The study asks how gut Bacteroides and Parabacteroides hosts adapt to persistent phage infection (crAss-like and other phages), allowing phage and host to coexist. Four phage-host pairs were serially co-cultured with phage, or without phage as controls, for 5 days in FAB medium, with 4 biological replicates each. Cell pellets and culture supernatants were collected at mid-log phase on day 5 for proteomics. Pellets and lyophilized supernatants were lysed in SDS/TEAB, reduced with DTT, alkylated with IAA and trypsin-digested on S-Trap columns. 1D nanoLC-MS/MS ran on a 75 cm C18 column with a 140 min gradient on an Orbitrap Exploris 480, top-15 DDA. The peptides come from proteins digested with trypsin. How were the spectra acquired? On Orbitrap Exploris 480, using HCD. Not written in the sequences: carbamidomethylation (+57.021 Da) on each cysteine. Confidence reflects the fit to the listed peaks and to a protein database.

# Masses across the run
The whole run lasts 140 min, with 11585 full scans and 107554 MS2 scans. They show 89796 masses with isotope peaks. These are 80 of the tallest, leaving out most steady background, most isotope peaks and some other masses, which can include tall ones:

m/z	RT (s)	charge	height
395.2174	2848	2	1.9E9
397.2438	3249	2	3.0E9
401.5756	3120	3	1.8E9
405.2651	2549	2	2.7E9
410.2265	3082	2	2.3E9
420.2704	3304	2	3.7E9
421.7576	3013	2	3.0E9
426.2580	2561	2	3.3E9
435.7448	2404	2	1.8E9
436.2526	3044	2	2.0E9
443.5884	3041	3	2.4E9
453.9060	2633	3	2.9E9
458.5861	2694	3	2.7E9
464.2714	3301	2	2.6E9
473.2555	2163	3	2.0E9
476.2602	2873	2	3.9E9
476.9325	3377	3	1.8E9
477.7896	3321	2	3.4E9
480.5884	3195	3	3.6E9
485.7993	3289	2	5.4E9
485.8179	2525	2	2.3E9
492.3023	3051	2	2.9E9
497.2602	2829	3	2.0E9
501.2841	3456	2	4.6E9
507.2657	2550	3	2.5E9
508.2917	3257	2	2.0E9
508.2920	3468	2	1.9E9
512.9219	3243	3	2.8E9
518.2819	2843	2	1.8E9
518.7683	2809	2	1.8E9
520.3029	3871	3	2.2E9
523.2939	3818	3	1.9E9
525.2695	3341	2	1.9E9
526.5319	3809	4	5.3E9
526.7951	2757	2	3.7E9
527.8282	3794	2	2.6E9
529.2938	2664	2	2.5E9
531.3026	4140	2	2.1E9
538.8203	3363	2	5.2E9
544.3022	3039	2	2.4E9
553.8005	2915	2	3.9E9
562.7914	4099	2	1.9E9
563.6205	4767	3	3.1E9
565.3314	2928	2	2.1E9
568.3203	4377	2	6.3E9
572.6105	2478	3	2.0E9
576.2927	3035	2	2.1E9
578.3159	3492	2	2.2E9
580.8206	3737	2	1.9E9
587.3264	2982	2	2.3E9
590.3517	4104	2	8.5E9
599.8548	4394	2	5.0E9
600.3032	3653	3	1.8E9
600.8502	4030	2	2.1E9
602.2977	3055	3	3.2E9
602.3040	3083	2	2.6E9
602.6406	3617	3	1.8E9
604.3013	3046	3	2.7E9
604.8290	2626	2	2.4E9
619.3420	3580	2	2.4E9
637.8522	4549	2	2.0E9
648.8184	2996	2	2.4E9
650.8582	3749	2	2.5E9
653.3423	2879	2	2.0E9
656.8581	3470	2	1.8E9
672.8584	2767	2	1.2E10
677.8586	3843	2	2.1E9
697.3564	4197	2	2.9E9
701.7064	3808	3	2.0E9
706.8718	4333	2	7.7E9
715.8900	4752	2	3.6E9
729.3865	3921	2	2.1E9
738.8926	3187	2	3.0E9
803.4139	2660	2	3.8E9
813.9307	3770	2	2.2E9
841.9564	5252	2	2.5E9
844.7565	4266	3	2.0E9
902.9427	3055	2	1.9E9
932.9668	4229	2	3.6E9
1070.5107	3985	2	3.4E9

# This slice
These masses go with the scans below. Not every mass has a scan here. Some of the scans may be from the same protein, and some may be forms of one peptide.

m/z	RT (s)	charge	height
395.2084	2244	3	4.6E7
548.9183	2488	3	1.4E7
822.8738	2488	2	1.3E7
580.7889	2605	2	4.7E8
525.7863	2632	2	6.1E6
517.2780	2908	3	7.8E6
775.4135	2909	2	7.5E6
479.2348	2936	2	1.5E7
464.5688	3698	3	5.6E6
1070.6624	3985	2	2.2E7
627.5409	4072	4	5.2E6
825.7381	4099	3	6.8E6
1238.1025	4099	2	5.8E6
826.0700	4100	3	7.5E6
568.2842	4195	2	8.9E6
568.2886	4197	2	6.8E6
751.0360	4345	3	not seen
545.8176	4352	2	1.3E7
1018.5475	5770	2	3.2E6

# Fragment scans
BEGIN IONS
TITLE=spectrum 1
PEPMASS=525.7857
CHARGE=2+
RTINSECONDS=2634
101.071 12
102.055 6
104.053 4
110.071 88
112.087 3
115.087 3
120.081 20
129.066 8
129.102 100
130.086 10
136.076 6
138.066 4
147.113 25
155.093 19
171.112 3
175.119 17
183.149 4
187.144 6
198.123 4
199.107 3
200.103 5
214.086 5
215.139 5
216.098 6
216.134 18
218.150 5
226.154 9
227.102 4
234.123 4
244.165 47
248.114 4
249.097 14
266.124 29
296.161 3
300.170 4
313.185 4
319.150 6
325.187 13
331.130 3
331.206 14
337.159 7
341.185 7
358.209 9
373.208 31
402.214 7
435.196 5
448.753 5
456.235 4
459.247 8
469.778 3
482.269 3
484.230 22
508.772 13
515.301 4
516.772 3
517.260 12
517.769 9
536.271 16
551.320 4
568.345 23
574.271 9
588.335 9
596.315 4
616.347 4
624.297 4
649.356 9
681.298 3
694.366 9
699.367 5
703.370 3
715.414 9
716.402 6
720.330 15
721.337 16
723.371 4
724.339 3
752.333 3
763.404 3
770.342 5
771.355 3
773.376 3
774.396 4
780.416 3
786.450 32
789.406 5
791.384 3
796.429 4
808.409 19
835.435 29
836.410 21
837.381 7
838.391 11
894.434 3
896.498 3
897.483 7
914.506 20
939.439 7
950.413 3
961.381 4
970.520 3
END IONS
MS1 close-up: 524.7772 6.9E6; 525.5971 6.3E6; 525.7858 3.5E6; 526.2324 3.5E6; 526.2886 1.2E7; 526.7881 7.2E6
Annotation:
Imm-E 102.055
y1-H2O 129.102
y1-NH3 130.086
Imm-Y 136.076
y1 147.113
b2-H2O 198.123
b2-NH3 199.107
b2 216.134
y3 373.208
b3 402.214
y7++ 482.269
b4 515.301
y4 536.271
y5 649.356
y6 835.435
Candidate: SKWIYPEK, 85%; else SKWIYEPK, 10%
The peaks leave doubt about the order of one residue pair.
Protein: Uncharacterized protein (DWX27_15705, A0A3E4KYL8, Bacteroides intestinalis)
Likely interfering peptide: RYDLGDVGR (2+, m/z 525.77): y1 175.119, y3 331.206, b3 435.196, b6 720.330, y8 894.434

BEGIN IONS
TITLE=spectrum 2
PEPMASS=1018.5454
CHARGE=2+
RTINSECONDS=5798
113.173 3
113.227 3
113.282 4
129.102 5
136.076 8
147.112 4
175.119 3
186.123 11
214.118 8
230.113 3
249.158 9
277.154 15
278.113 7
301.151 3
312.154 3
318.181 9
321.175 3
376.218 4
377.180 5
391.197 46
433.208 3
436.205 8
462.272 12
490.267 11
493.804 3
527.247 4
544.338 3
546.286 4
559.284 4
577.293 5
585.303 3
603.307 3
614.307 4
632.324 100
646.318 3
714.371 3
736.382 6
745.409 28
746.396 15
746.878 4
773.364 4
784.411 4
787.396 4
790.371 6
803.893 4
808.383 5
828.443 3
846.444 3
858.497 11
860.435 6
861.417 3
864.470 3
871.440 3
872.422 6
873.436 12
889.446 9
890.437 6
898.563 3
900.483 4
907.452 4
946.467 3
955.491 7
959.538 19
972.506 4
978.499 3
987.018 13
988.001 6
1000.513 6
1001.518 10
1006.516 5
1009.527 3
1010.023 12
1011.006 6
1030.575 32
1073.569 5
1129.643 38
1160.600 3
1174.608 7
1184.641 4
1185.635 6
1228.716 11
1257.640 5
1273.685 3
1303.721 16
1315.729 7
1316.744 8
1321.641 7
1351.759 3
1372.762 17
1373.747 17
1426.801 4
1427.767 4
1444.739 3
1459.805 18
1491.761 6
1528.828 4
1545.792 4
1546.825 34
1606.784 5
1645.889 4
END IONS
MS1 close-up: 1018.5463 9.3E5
Annotation:
y1-H2O 129.102
Imm-Y 136.076
y1 147.112
int(NV-CO) 186.123
int(NV) 214.118
a2 249.158
b2 277.154
int(YN) 278.113
int(NVS) 301.151
int(PVD) 312.154
y3 321.175
int(YNV) 377.180
b3 391.197
y4 436.205
a4 462.272
b4 490.267
b5-H2O 559.284
b5 577.293
y6-H2O 614.307
y6 632.324
b6-H2O 646.318
y7 745.409
b8-H2O 790.371
b8 808.383
y8 858.497
b9-H2O 889.446
b9-NH3 890.437
b9 907.452
y9 959.538
b10 1006.516
precursor-H2O++ 1009.527
precursor-NH3++ 1010.023
y10 1030.575
y11 1129.643
b12-H2O 1160.600
y12 1228.716
b13-H2O 1273.685
y13 1315.729
y13 isotope 1316.744
y14 1372.762
y15 1459.805
y16-H2O 1528.828
y16 1546.825
y17 1645.889
Candidate: LYNVSSGSVVATLLPVDSSK, 99%
Protein: Uncharacterized protein (DWX27_15705, A0A3E4KYL8, Bacteroides intestinalis)

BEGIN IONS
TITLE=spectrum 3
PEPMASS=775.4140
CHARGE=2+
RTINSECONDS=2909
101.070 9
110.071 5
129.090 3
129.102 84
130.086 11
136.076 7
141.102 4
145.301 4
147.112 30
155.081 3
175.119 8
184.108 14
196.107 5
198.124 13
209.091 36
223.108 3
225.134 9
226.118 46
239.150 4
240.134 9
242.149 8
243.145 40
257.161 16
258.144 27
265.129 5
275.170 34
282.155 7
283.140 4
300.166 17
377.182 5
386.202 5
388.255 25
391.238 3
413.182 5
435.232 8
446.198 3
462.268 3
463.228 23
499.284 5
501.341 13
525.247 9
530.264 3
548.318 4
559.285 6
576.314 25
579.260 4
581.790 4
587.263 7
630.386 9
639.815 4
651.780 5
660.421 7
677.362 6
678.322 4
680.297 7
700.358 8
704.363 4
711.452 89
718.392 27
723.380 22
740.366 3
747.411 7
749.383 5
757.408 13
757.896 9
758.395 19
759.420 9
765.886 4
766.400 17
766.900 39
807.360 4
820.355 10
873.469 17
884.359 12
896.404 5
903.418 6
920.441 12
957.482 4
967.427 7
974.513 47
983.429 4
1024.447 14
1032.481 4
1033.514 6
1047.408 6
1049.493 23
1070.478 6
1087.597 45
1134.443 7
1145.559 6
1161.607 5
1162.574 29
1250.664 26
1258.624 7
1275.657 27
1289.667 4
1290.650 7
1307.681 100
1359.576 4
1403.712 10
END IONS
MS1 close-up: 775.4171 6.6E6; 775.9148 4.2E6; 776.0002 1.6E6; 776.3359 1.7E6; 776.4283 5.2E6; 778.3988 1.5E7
Annotation:
Imm-Q 101.070
y1-H2O 129.102
y1-NH3 130.086
Imm-Y 136.076
y1 147.112
b2-H2O 225.134
b2-NH3 226.118
int(IQ) 242.149
b2 243.145
y2-H2O 257.161
y2-NH3 258.144
y2 275.170
b3-H2O 282.155
b3-NH3 283.140
b3 300.166
y3 388.255
a4 435.232
b4-NH3 446.198
int(KGYL) 462.268
b4 463.228
y4 501.341
b9++ 525.247
a5 548.318
b5-NH3 559.285
b5 576.314
b10++ 581.790
y5 630.386
b6 677.362
y12++ 718.392
y6 759.420
precursor-NH3++ 766.900
y7 873.469
b8-NH3 903.418
b8 920.441
y8-NH3 957.482
y8 974.513
b9 1049.493
y9 1087.597
b10 1162.574
y10 1250.664
b11-NH3 1258.624
b11 1275.657
y11-H2O 1289.667
y11-NH3 1290.650
y11 1307.681
b12 1403.712
Candidate: NKGYLTNEEIIQK, 99%
Protein: Uncharacterized protein (DWX27_15705, A0A3E4KYL8, Bacteroides intestinalis)
Likely interfering peptide: TLHPDNM[Oxidation]AAGPASYGM[Oxidation]TDTMGR (3+, m/z 776.00): y1 175.119, b6 678.322, y8 884.359, b9 967.427, b10 1024.447

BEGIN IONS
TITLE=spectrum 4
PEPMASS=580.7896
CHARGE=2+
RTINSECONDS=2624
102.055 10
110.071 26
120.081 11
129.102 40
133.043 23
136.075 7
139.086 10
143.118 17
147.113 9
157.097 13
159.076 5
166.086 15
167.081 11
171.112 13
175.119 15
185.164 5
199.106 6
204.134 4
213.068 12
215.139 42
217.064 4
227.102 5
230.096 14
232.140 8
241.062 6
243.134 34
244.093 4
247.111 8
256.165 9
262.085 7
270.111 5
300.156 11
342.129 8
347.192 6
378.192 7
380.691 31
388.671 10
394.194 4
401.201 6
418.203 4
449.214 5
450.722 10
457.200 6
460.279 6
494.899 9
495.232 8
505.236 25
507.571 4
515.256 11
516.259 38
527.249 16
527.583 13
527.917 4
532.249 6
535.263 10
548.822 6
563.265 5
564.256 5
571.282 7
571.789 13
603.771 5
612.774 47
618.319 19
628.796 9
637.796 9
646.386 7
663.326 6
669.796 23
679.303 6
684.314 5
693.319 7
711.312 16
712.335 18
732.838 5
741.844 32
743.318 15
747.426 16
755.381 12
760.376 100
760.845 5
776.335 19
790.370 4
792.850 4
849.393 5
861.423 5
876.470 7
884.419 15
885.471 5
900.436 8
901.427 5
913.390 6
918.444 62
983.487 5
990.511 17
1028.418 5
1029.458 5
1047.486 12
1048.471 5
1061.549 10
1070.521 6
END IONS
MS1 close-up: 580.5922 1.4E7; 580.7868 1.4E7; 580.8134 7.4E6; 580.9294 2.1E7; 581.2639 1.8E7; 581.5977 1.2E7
Annotation: -
Candidate: no confident match
Seems to contain ions of: VANETSVIAEK (2+, m/z 580.81): y1 147.113, b2 171.112, y3 347.192, y4 460.279, y7 747.426, y8 876.470, b9 885.471, y9 990.511, y10 1061.549

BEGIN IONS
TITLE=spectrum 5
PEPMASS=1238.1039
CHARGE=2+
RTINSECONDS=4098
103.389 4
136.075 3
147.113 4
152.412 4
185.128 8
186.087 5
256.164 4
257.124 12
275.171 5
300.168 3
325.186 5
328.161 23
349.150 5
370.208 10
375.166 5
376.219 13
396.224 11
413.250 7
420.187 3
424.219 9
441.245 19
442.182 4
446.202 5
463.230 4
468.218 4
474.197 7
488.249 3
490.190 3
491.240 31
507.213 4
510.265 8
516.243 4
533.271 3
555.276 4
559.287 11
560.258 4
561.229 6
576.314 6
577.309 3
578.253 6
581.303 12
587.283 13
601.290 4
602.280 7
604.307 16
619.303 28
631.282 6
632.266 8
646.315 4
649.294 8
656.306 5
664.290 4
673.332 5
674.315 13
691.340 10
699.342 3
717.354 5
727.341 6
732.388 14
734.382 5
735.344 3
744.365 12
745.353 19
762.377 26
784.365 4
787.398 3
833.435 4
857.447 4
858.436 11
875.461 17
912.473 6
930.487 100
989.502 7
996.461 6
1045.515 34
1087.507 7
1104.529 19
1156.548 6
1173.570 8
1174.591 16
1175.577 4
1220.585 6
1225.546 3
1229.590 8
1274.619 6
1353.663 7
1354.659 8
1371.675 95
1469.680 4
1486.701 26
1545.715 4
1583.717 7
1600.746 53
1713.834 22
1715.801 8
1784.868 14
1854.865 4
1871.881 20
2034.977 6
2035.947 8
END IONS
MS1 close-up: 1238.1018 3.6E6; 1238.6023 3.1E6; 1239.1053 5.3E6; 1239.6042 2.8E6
Annotation:
Imm-Y 136.075
y1 147.113
b2 185.128
int(AN) 186.087
b3 256.164
int(AAN) 257.124
y2 275.171
int(AANA) 328.161
int(NAY) 349.150
b4 370.208
y3 376.219
a5 413.250
int(ANAY) 420.187
b5-NH3 424.219
b5 441.245
int(PTLQD) 555.276
a6 576.314
b6-NH3 587.283
y5-H2O 601.290
y5-NH3 602.280
b6 604.307
y5 619.303
b7-H2O 673.332
b7-NH3 674.315
b7 691.340
y6 732.388
a8 734.382
y13-NH3++ 735.344
b8-H2O 744.365
b8-NH3 745.353
b8 762.377
y7 833.435
b9-H2O 857.447
b9-NH3 858.436
b9 875.461
y8-H2O 912.473
y8 930.487
b10 989.502
y9 1045.515
b11-NH3 1087.507
b11 1104.529
y10-NH3 1156.548
y10 1173.570
precursor-NH3++ 1229.590
y11 1274.619
y12-H2O 1353.663
y12-H2O isotope 1354.659
y12 1371.675
y13-NH3 1469.680
y13 1486.701
b15 1545.715
y14-NH3 1583.717
y14 1600.746
y15 1713.834
y16 1784.868
y17-NH3 1854.865
y17 1871.881
Candidate: IAANAYSAINDPTQDPTLQDTQK, 99%
Protein: Uncharacterized protein (DWX27_15705, A0A3E4KYL8, Bacteroides intestinalis)

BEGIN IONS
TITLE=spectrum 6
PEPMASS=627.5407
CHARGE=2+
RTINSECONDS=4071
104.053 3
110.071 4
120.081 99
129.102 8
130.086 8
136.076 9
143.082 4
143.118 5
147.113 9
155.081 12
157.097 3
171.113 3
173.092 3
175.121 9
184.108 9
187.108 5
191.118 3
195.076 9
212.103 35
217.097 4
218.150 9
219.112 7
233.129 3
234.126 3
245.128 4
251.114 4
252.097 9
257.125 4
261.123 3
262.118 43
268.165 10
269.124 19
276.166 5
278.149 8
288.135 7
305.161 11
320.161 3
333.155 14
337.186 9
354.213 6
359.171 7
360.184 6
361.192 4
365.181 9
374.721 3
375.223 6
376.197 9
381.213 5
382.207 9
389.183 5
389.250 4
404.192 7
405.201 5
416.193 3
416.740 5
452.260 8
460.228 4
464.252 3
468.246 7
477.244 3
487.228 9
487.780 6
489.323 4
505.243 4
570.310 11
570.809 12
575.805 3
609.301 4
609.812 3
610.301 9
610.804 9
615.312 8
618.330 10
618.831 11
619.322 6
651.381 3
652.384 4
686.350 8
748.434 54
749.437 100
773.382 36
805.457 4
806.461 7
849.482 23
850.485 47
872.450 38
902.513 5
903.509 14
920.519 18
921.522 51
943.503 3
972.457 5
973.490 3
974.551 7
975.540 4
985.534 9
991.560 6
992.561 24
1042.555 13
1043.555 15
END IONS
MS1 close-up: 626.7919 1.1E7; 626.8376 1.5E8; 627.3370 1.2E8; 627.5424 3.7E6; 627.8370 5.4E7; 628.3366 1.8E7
Annotation: -
Candidate: unidentified
Seems to contain ions of: NPGIVSAFSYAK (2+, m/z 627.33): y1 147.113, b2 212.103, y2 218.150, b3 269.124, y3 381.213, b4 382.207, y4 468.246, y5 615.312, y6 686.350, y7 773.382, y8 872.450, y9 985.534, y10 1042.555

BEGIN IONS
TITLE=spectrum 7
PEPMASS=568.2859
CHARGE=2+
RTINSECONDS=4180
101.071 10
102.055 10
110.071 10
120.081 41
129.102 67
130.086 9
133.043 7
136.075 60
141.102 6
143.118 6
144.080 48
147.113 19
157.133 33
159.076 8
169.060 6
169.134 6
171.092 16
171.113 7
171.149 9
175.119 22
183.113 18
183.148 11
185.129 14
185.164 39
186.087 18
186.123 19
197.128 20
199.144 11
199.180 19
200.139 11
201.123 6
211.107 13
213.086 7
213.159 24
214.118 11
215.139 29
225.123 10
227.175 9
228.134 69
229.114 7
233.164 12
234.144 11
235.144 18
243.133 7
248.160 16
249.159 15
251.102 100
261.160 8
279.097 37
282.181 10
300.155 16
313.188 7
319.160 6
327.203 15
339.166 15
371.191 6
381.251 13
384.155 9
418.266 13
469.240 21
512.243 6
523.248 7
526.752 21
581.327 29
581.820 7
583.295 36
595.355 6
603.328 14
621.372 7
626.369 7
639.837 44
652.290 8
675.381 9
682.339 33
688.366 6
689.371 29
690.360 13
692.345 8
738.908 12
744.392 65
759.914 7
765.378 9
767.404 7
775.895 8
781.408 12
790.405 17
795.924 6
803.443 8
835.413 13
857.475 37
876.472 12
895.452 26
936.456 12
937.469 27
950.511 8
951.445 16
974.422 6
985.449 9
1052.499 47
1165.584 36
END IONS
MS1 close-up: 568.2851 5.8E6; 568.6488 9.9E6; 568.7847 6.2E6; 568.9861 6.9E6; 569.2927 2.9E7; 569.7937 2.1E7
Annotation:
y1-H2O 129.102
y1-NH3 130.086
Imm-Y 136.075
y1 147.113
y4-NH3++ 201.123
y2 248.160
a2 251.102
b2 279.097
int(YYG) 384.155
y4 418.266
y5 581.327
y6 744.392
y7 857.475
Candidate: DYIYYGITK, 99%
Protein: Uncharacterized protein (DWX27_15705, A0A3E4KYL8, Bacteroides intestinalis)
Likely interfering peptide: LNVVILDFDDEKKR (3+, m/z 568.65): y1 175.119, b2 228.134, b3 327.203, y5 675.381, y6 790.405, y7 937.469, y8 1052.499, y9 1165.584

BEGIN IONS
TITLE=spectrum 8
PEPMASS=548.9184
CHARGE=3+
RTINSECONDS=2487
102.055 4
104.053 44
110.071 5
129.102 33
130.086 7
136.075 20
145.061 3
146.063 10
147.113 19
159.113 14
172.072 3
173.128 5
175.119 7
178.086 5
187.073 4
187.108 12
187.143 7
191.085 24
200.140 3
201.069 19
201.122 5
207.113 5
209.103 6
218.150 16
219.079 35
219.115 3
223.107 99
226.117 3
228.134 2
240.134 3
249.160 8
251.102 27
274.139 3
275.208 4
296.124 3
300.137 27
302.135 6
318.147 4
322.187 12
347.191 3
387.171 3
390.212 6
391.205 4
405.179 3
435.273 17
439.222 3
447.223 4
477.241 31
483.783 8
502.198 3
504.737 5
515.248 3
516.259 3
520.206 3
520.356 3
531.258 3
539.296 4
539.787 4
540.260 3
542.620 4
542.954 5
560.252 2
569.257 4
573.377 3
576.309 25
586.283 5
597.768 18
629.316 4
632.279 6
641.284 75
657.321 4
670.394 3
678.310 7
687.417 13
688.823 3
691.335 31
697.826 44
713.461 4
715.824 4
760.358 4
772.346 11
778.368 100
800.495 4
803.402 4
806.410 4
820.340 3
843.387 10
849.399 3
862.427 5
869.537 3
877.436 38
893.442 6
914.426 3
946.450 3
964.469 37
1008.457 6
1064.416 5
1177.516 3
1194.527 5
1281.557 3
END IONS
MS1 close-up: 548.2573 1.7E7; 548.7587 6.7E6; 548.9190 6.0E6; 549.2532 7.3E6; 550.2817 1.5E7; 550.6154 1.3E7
Annotation:
Imm-E 102.055
Imm-M 104.053
y1-H2O 129.102
y1-NH3 130.086
Imm-Y 136.075
y1 147.113
y2-H2O 200.140
y2-NH3 201.122
y2 218.150
a2 223.107
b2 251.102
y3 347.191
y8++ 447.223
y9++ 504.737
y5-H2O 531.258
y10-H2O++ 560.252
y10++ 569.257
y11++ 597.768
y12-H2O++ 632.279
y12++ 641.284
y6 678.310
y13-H2O++ 688.823
y13++ 697.826
y7 806.410
y8 893.442
y9 1008.457
y11 1194.527
y12 1281.557
Candidate: SYISGEDSKEAMEAK, 99%
Protein: Uncharacterized protein (DWX27_15705, A0A3E4KYL8, Bacteroides intestinalis)
Likely interfering peptide: MSVSDVSSQR (2+, m/z 548.26): y1 175.119, b2 219.079, b3 318.147, y3 390.212, b4 405.179, y4 477.241, b5 520.206, y5 576.309, y6 691.335, y7 778.368, y8 877.436, y9 964.469

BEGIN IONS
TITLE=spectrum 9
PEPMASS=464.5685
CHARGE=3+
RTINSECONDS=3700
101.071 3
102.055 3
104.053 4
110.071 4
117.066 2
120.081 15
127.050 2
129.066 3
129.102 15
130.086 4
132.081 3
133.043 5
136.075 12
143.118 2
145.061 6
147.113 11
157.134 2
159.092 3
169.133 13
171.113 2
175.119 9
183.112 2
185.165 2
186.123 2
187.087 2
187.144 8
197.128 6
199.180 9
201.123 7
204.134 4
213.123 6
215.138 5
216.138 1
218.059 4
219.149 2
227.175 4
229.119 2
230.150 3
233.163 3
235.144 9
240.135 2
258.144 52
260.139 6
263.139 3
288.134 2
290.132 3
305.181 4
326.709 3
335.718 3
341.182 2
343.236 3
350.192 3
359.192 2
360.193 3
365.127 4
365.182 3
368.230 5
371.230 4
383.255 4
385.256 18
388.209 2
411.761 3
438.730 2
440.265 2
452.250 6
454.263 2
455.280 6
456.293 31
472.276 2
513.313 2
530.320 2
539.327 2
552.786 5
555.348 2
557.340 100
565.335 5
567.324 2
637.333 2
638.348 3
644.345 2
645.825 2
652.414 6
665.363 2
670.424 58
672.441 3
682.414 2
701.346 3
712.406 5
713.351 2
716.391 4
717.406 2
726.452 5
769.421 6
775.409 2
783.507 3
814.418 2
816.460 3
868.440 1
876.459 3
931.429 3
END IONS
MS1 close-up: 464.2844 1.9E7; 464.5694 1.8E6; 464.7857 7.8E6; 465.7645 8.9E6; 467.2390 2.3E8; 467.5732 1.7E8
Annotation:
Imm-Q 101.071
Imm-H 110.071
y1-H2O 129.102
y1-NH3 130.086
Imm-Y 136.075
y1 147.113
Imm-W 159.092
a2 260.139
b2 288.134
y6++ 388.209
y7++ 438.730
y9++ 552.786
y5 638.348
y10++ 645.825
y6 775.409
y7 876.459
Candidate: TWDITHYQSLK, 90%
Protein: DUF4252 domain-containing protein (BILFYP9_01213, A0A6N2SPP3, Bacteroides intestinalis)

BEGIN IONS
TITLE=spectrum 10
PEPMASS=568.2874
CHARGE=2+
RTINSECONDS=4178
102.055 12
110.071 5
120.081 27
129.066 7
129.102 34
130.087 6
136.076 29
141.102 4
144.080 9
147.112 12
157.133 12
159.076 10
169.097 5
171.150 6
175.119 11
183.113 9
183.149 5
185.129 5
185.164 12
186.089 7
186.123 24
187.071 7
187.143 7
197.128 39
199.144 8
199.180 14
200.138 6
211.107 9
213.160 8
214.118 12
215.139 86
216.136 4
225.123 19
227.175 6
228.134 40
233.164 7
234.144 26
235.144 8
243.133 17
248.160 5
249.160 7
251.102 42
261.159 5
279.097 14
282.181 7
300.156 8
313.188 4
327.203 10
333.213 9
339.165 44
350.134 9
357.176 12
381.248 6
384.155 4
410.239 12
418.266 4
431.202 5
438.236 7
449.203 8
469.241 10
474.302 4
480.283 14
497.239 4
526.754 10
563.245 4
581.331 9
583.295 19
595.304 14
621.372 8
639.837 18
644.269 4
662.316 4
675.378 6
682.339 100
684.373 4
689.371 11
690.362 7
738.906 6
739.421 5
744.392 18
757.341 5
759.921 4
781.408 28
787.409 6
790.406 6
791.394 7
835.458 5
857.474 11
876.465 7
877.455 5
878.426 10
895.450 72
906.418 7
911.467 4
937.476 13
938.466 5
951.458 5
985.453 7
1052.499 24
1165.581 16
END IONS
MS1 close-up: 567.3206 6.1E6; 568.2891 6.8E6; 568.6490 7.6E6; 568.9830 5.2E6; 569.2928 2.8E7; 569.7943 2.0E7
Same precursor as scan 7 and at about the same time. The peaks in common include scan 7's b2, y1, y2, y4, y5, y6 and y7.
Annotation:
y1-H2O 129.102
y1-NH3 130.087
Imm-Y 136.076
y1 147.112
y2 248.160
a2 251.102
b2 279.097
y4 418.266
y5 581.331
y6 744.392
y7 857.474
Candidate: DYIYYGITK, 90%
Protein: Uncharacterized protein (DWX27_15705, A0A3E4KYL8, Bacteroides intestinalis)
Likely interfering peptide: LNVVILDFDDEKKR (3+, m/z 568.65): y1 175.119, b2 228.134, b3 327.203, y5 675.378, y6 790.406, y7 937.476, y8 1052.499, y9 1165.581

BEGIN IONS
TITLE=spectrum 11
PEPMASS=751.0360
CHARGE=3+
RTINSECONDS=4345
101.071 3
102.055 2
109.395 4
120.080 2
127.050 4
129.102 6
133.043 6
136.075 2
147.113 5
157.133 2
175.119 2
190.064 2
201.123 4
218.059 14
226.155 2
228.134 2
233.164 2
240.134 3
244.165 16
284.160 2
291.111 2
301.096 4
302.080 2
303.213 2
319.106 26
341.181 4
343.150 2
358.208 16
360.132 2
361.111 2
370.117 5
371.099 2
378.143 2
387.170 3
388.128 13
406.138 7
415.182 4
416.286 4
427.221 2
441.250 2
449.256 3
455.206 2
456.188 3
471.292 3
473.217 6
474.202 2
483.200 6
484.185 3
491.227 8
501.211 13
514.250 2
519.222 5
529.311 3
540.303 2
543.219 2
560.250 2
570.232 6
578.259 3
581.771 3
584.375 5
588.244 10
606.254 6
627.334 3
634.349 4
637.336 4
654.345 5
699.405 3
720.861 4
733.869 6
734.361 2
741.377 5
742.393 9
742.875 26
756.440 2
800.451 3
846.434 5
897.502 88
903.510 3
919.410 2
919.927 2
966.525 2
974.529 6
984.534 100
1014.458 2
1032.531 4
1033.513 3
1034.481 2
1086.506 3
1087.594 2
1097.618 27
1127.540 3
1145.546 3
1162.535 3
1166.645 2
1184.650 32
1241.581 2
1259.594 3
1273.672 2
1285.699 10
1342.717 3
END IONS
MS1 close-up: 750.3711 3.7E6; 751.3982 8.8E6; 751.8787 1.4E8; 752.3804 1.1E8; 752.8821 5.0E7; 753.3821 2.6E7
Annotation: -
Candidate: unidentified
Seems to contain ions of: CGTSLSPTDLINPK (2+, m/z 751.88): y1 147.113, b2 218.059, y2 244.165, b3 319.106, y3 358.208, b4 406.138, y4 471.292, b5 519.222, y5 584.375, b6 606.254, y6 699.405, y7 800.451, y8 897.502, y9 984.534, y10 1097.618, b11 1145.546, y11 1184.650, b12 1259.594, y12 1285.699, y13 1342.717

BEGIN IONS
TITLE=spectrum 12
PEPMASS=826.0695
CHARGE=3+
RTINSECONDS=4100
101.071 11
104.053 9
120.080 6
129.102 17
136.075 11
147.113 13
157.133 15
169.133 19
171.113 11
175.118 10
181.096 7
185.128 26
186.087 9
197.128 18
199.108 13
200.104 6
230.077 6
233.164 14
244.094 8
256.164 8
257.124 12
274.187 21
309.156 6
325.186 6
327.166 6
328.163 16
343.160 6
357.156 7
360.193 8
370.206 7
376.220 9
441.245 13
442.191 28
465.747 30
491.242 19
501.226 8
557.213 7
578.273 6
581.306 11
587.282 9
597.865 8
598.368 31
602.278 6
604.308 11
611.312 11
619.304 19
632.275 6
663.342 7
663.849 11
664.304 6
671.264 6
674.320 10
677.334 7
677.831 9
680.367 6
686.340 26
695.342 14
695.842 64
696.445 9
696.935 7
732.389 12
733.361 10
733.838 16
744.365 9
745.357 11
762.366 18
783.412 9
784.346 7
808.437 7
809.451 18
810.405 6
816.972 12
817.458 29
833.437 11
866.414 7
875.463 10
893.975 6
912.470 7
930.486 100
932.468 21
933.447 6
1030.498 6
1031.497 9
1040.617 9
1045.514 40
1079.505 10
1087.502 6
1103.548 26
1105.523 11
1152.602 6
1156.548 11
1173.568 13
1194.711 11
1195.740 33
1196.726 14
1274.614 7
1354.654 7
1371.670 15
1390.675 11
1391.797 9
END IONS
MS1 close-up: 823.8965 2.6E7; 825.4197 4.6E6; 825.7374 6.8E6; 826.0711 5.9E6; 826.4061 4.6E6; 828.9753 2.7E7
Annotation:
Imm-Q 101.071
y1-H2O 129.102
Imm-Y 136.075
y1 147.113
a2 157.133
b2 185.128
b3 256.164
int(AAN) 257.124
int(PTQ-H2O) 309.156
int(PTQ) 327.166
int(AANA) 328.163
int(IND) 343.160
b4 370.206
y3 376.220
b5 441.245
int(DPTQ) 442.191
y8++ 465.747
y4 491.242
y10++ 587.282
y5-NH3 602.278
b6 604.308
y5 619.304
b7-NH3 674.320
y12-H2O++ 677.334
y12-NH3++ 677.831
y12++ 686.340
y6 732.389
b8-H2O 744.365
b8-NH3 745.357
b8 762.366
y7 833.437
b9 875.463
y8-H2O 912.470
y8 930.486
y9 1045.514
b11-NH3 1087.502
y10-NH3 1156.548
y10 1173.568
y11 1274.614
y12-NH3 1354.654
y12 1371.670
Candidate: IAANAYSAINDPTQDPTLQDTQK with an M+1 precursor, 75%; else IAANAYSAIN[Deamidated]DPTQDPTLQDTQK, 20%
The 1 Da shift has two readings: isotope or deamidation.
Protein: Uncharacterized protein (DWX27_15705, A0A3E4KYL8, Bacteroides intestinalis)

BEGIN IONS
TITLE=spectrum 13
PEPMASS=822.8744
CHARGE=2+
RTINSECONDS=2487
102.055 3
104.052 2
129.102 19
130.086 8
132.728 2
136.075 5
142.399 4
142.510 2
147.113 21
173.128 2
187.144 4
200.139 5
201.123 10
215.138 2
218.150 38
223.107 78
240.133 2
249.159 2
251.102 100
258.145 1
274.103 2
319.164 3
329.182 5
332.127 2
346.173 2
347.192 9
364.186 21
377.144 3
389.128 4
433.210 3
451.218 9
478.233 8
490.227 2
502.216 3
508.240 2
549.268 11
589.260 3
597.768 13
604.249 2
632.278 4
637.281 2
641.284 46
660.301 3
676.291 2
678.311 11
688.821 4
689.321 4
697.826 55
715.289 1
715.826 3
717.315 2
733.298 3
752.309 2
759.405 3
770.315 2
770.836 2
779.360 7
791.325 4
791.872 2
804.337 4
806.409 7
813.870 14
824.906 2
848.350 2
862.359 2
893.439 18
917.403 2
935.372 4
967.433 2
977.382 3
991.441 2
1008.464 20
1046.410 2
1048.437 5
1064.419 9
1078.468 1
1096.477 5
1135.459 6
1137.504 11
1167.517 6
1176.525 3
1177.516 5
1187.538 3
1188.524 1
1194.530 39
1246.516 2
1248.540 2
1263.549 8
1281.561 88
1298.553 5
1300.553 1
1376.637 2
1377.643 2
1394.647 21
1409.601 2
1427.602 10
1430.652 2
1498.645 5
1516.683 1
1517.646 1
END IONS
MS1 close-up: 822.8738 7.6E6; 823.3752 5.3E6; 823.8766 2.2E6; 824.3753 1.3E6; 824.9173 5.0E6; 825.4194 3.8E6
The same neutral mass as scan 8, at another charge and at about the same time. Shared peaks include scan 8's y7, y8, y9, y11, y11++, y12, y12++ and y13++.
Annotation:
Imm-E 102.055
Imm-M 104.052
y1-H2O 129.102
y1-NH3 130.086
Imm-Y 136.075
y1 147.113
y2-H2O 200.139
y2-NH3 201.123
y2 218.150
a2 223.107
int(KE-H2O) 240.133
b2 251.102
int(KE) 258.145
int(SGE) 274.103
y3-H2O 329.182
int(EAM) 332.127
b3-H2O 346.173
y3 347.192
b3 364.186
int(SGED) 389.128
b4-H2O 433.210
b4 451.218
y4 478.233
b5-H2O 490.227
b5 508.240
y5 549.268
y11-NH3++ 589.260
y11++ 597.768
y12-H2O++ 632.278
b6 637.281
y12++ 641.284
y6-H2O 660.301
y6 678.311
y13-H2O++ 688.821
y13-H2O++ isotope 689.321
y13++ 697.826
b7 752.309
y14++ 779.360
y7 806.409
precursor-H2O++ 813.870
y8 893.439
b9 967.433
y9-NH3 991.441
y9 1008.464
b10-H2O 1078.468
b10 1096.477
y10 1137.504
b11 1167.517
y11-H2O 1176.525
y11 1194.530
y12-H2O 1263.549
y12 1281.561
b12 1298.553
y13-H2O 1376.637
y13-H2O isotope 1377.643
y13 1394.647
b13 1427.602
b14 1498.645
Candidate: SYISGEDSKEAMEAK, 99%
Protein: Uncharacterized protein (DWX27_15705, A0A3E4KYL8, Bacteroides intestinalis)

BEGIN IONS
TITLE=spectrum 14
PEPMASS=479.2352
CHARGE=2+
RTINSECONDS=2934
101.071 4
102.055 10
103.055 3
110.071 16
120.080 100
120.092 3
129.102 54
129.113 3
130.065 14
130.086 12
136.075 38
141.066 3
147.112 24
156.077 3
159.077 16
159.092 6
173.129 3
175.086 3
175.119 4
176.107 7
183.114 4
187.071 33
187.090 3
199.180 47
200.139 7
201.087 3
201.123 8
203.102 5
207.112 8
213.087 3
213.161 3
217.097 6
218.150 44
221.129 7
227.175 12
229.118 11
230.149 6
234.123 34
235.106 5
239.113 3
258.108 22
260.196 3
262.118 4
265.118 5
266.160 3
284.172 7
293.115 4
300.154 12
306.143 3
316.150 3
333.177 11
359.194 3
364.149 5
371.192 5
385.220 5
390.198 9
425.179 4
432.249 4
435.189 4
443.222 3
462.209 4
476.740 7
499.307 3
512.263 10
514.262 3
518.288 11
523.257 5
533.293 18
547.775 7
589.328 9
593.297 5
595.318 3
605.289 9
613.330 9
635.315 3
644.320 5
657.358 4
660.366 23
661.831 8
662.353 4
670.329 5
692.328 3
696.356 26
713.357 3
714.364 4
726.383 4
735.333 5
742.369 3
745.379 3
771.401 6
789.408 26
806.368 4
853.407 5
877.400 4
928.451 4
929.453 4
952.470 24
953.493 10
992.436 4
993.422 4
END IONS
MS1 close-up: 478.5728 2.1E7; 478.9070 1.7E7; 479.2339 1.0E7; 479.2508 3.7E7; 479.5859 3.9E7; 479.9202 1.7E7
Annotation:
Imm-F 120.080
y1-H2O 129.102
y1-NH3 130.086
Imm-Y 136.075
y1 147.112
y2-H2O 200.139
y2-NH3 201.123
y2 218.150
a2 234.123
b2 262.118
y3-NH3 316.150
y3 333.177
b3 425.179
y4 432.249
y5 533.293
y6 696.356
Candidate: NFYTVDAK, 99%
Protein: Uncharacterized protein (DWX27_15705, A0A3E4KYL8, Bacteroides intestinalis)
Likely interfering peptide: ILDAAYEAAKGDAK (3+, m/z 479.25): b2 227.175, y4 390.198, y6 589.328, y7 660.366, y8 789.408, y9 952.470

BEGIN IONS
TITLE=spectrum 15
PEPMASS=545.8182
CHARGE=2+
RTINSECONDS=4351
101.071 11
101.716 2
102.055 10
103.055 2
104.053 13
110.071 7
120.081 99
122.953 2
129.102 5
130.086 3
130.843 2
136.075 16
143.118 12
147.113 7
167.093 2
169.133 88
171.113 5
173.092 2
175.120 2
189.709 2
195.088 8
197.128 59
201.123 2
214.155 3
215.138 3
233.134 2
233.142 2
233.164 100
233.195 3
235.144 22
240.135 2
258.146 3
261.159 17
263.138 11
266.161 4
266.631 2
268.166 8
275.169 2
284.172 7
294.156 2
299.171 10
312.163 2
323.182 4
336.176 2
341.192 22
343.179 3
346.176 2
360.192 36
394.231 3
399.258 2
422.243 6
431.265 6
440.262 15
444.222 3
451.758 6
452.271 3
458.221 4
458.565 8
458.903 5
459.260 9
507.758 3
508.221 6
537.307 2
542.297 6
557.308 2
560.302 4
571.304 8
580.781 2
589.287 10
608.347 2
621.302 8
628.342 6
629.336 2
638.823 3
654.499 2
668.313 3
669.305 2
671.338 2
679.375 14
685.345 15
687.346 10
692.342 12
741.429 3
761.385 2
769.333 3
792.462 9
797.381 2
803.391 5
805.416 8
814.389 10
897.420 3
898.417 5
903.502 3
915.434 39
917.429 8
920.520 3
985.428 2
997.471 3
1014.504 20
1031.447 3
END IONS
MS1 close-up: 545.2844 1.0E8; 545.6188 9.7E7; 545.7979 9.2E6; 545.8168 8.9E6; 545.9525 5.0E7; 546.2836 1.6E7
Annotation:
Imm-Q 101.071
Imm-F 120.081
y1-H2O 129.102
y1-NH3 130.086
a2 143.118
y1 147.113
b2 171.113
y2-NH3 258.146
y2 275.169
b3 299.171
y3 422.243
y8-H2O++ 451.758
precursor-NH3++ 537.307
y5 608.347
y6 679.375
y7 792.462
y8-NH3 903.502
y8 920.520
Candidate: GLQIASVFQK, 99%
Protein: DUF4252 domain-containing protein (BILFYP9_01213, A0A6N2SPP3, Bacteroides intestinalis)
Likely interfering peptide: FIPVYVTENMVGHK (3+, m/z 545.28): b2 261.159, y2 284.172, y3 341.192, y4 440.262, y5 571.304, y6 685.345, y7 814.389, y8 915.434, y9 1014.504

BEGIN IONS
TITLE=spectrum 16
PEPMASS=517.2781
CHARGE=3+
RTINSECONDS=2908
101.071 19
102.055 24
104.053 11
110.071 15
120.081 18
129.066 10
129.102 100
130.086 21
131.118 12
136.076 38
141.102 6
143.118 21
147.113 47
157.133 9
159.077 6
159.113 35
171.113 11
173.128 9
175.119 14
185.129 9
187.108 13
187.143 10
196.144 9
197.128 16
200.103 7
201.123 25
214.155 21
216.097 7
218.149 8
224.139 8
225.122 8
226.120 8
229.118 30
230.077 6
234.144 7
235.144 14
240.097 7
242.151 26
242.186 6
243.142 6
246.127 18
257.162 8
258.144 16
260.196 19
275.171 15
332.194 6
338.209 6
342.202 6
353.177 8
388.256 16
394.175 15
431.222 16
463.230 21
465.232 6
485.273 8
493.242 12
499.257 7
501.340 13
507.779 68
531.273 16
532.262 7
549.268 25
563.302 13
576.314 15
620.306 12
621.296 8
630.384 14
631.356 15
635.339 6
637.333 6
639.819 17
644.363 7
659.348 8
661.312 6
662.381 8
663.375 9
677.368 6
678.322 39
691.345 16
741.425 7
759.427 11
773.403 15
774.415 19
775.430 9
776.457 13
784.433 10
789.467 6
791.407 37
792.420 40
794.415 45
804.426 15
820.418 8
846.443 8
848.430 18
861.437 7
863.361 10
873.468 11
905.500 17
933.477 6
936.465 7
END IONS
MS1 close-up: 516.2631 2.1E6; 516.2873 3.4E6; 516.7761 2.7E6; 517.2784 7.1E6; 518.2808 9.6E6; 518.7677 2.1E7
Same neutral mass as scan 3, at another charge and at about the same time. Shared peaks include scan 3's b6, y1, y2, y3, y4, y5, y6 and y7.
Annotation:
Imm-Q 101.071
Imm-E 102.055
y1-H2O 129.102
y1-NH3 130.086
Imm-Y 136.076
y1 147.113
b2-NH3 226.120
b2 243.142
y2-H2O 257.162
y2-NH3 258.144
y2 275.171
y3 388.256
b4 463.230
y4 501.340
b5 576.314
y5 630.384
b6-H2O 659.348
b6 677.368
y6-H2O 741.425
y6 759.427
b7-H2O 773.403
b7 791.407
y7 873.468
Candidate: NKGYLTNEEIIQK, 99%
Protein: Uncharacterized protein (DWX27_15705, A0A3E4KYL8, Bacteroides intestinalis)

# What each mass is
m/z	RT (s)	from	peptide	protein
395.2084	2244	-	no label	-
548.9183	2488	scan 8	SYISGEDSKEAMEAK	Uncharacterized protein (A0A3E4KYL8)
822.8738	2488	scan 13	SYISGEDSKEAMEAK	Uncharacterized protein (A0A3E4KYL8)
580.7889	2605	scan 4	no label	-
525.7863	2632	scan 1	SKWIYPEK	Uncharacterized protein (A0A3E4KYL8)
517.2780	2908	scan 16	NKGYLTNEEIIQK	Uncharacterized protein (A0A3E4KYL8)
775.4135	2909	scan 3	NKGYLTNEEIIQK	Uncharacterized protein (A0A3E4KYL8)
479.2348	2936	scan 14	NFYTVDAK	Uncharacterized protein (A0A3E4KYL8)
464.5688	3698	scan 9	TWDITHYQSLK	DUF4252 domain-containing protein (A0A6N2SPP3)
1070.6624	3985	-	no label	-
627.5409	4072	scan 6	no label	-
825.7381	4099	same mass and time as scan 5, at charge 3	IAANAYSAINDPTQDPTLQDTQK	Uncharacterized protein (A0A3E4KYL8)
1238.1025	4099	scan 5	IAANAYSAINDPTQDPTLQDTQK	Uncharacterized protein (A0A3E4KYL8)
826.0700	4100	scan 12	IAANAYSAINDPTQDPTLQDTQK with an M+1 precursor (uncertain)	Uncharacterized protein (A0A3E4KYL8)
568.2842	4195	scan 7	DYIYYGITK	Uncharacterized protein (A0A3E4KYL8)
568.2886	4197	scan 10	DYIYYGITK	Uncharacterized protein (A0A3E4KYL8)
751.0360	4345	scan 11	no label	-
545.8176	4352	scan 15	GLQIASVFQK	DUF4252 domain-containing protein (A0A6N2SPP3)
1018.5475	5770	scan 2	LYNVSSGSVVATLLPVDSSK	Uncharacterized protein (A0A3E4KYL8)

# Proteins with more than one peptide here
- Scans 1, 2, 3, 5, 7, 8, 10, 12, 13, 14 and 16: 7 peptides of Uncharacterized protein (DWX27_15705, A0A3E4KYL8, Bacteroides intestinalis). These scans cover residues 265-273, 293-328, 341-355, 386-393, 397-404 and 520-539 of its 539 residues.
- Scans 9 and 15: 2 peptides of DUF4252 domain-containing protein (BILFYP9_01213, A0A6N2SPP3, Bacteroides intestinalis). These scans cover residues 27-36 and 55-65 of its 149 residues.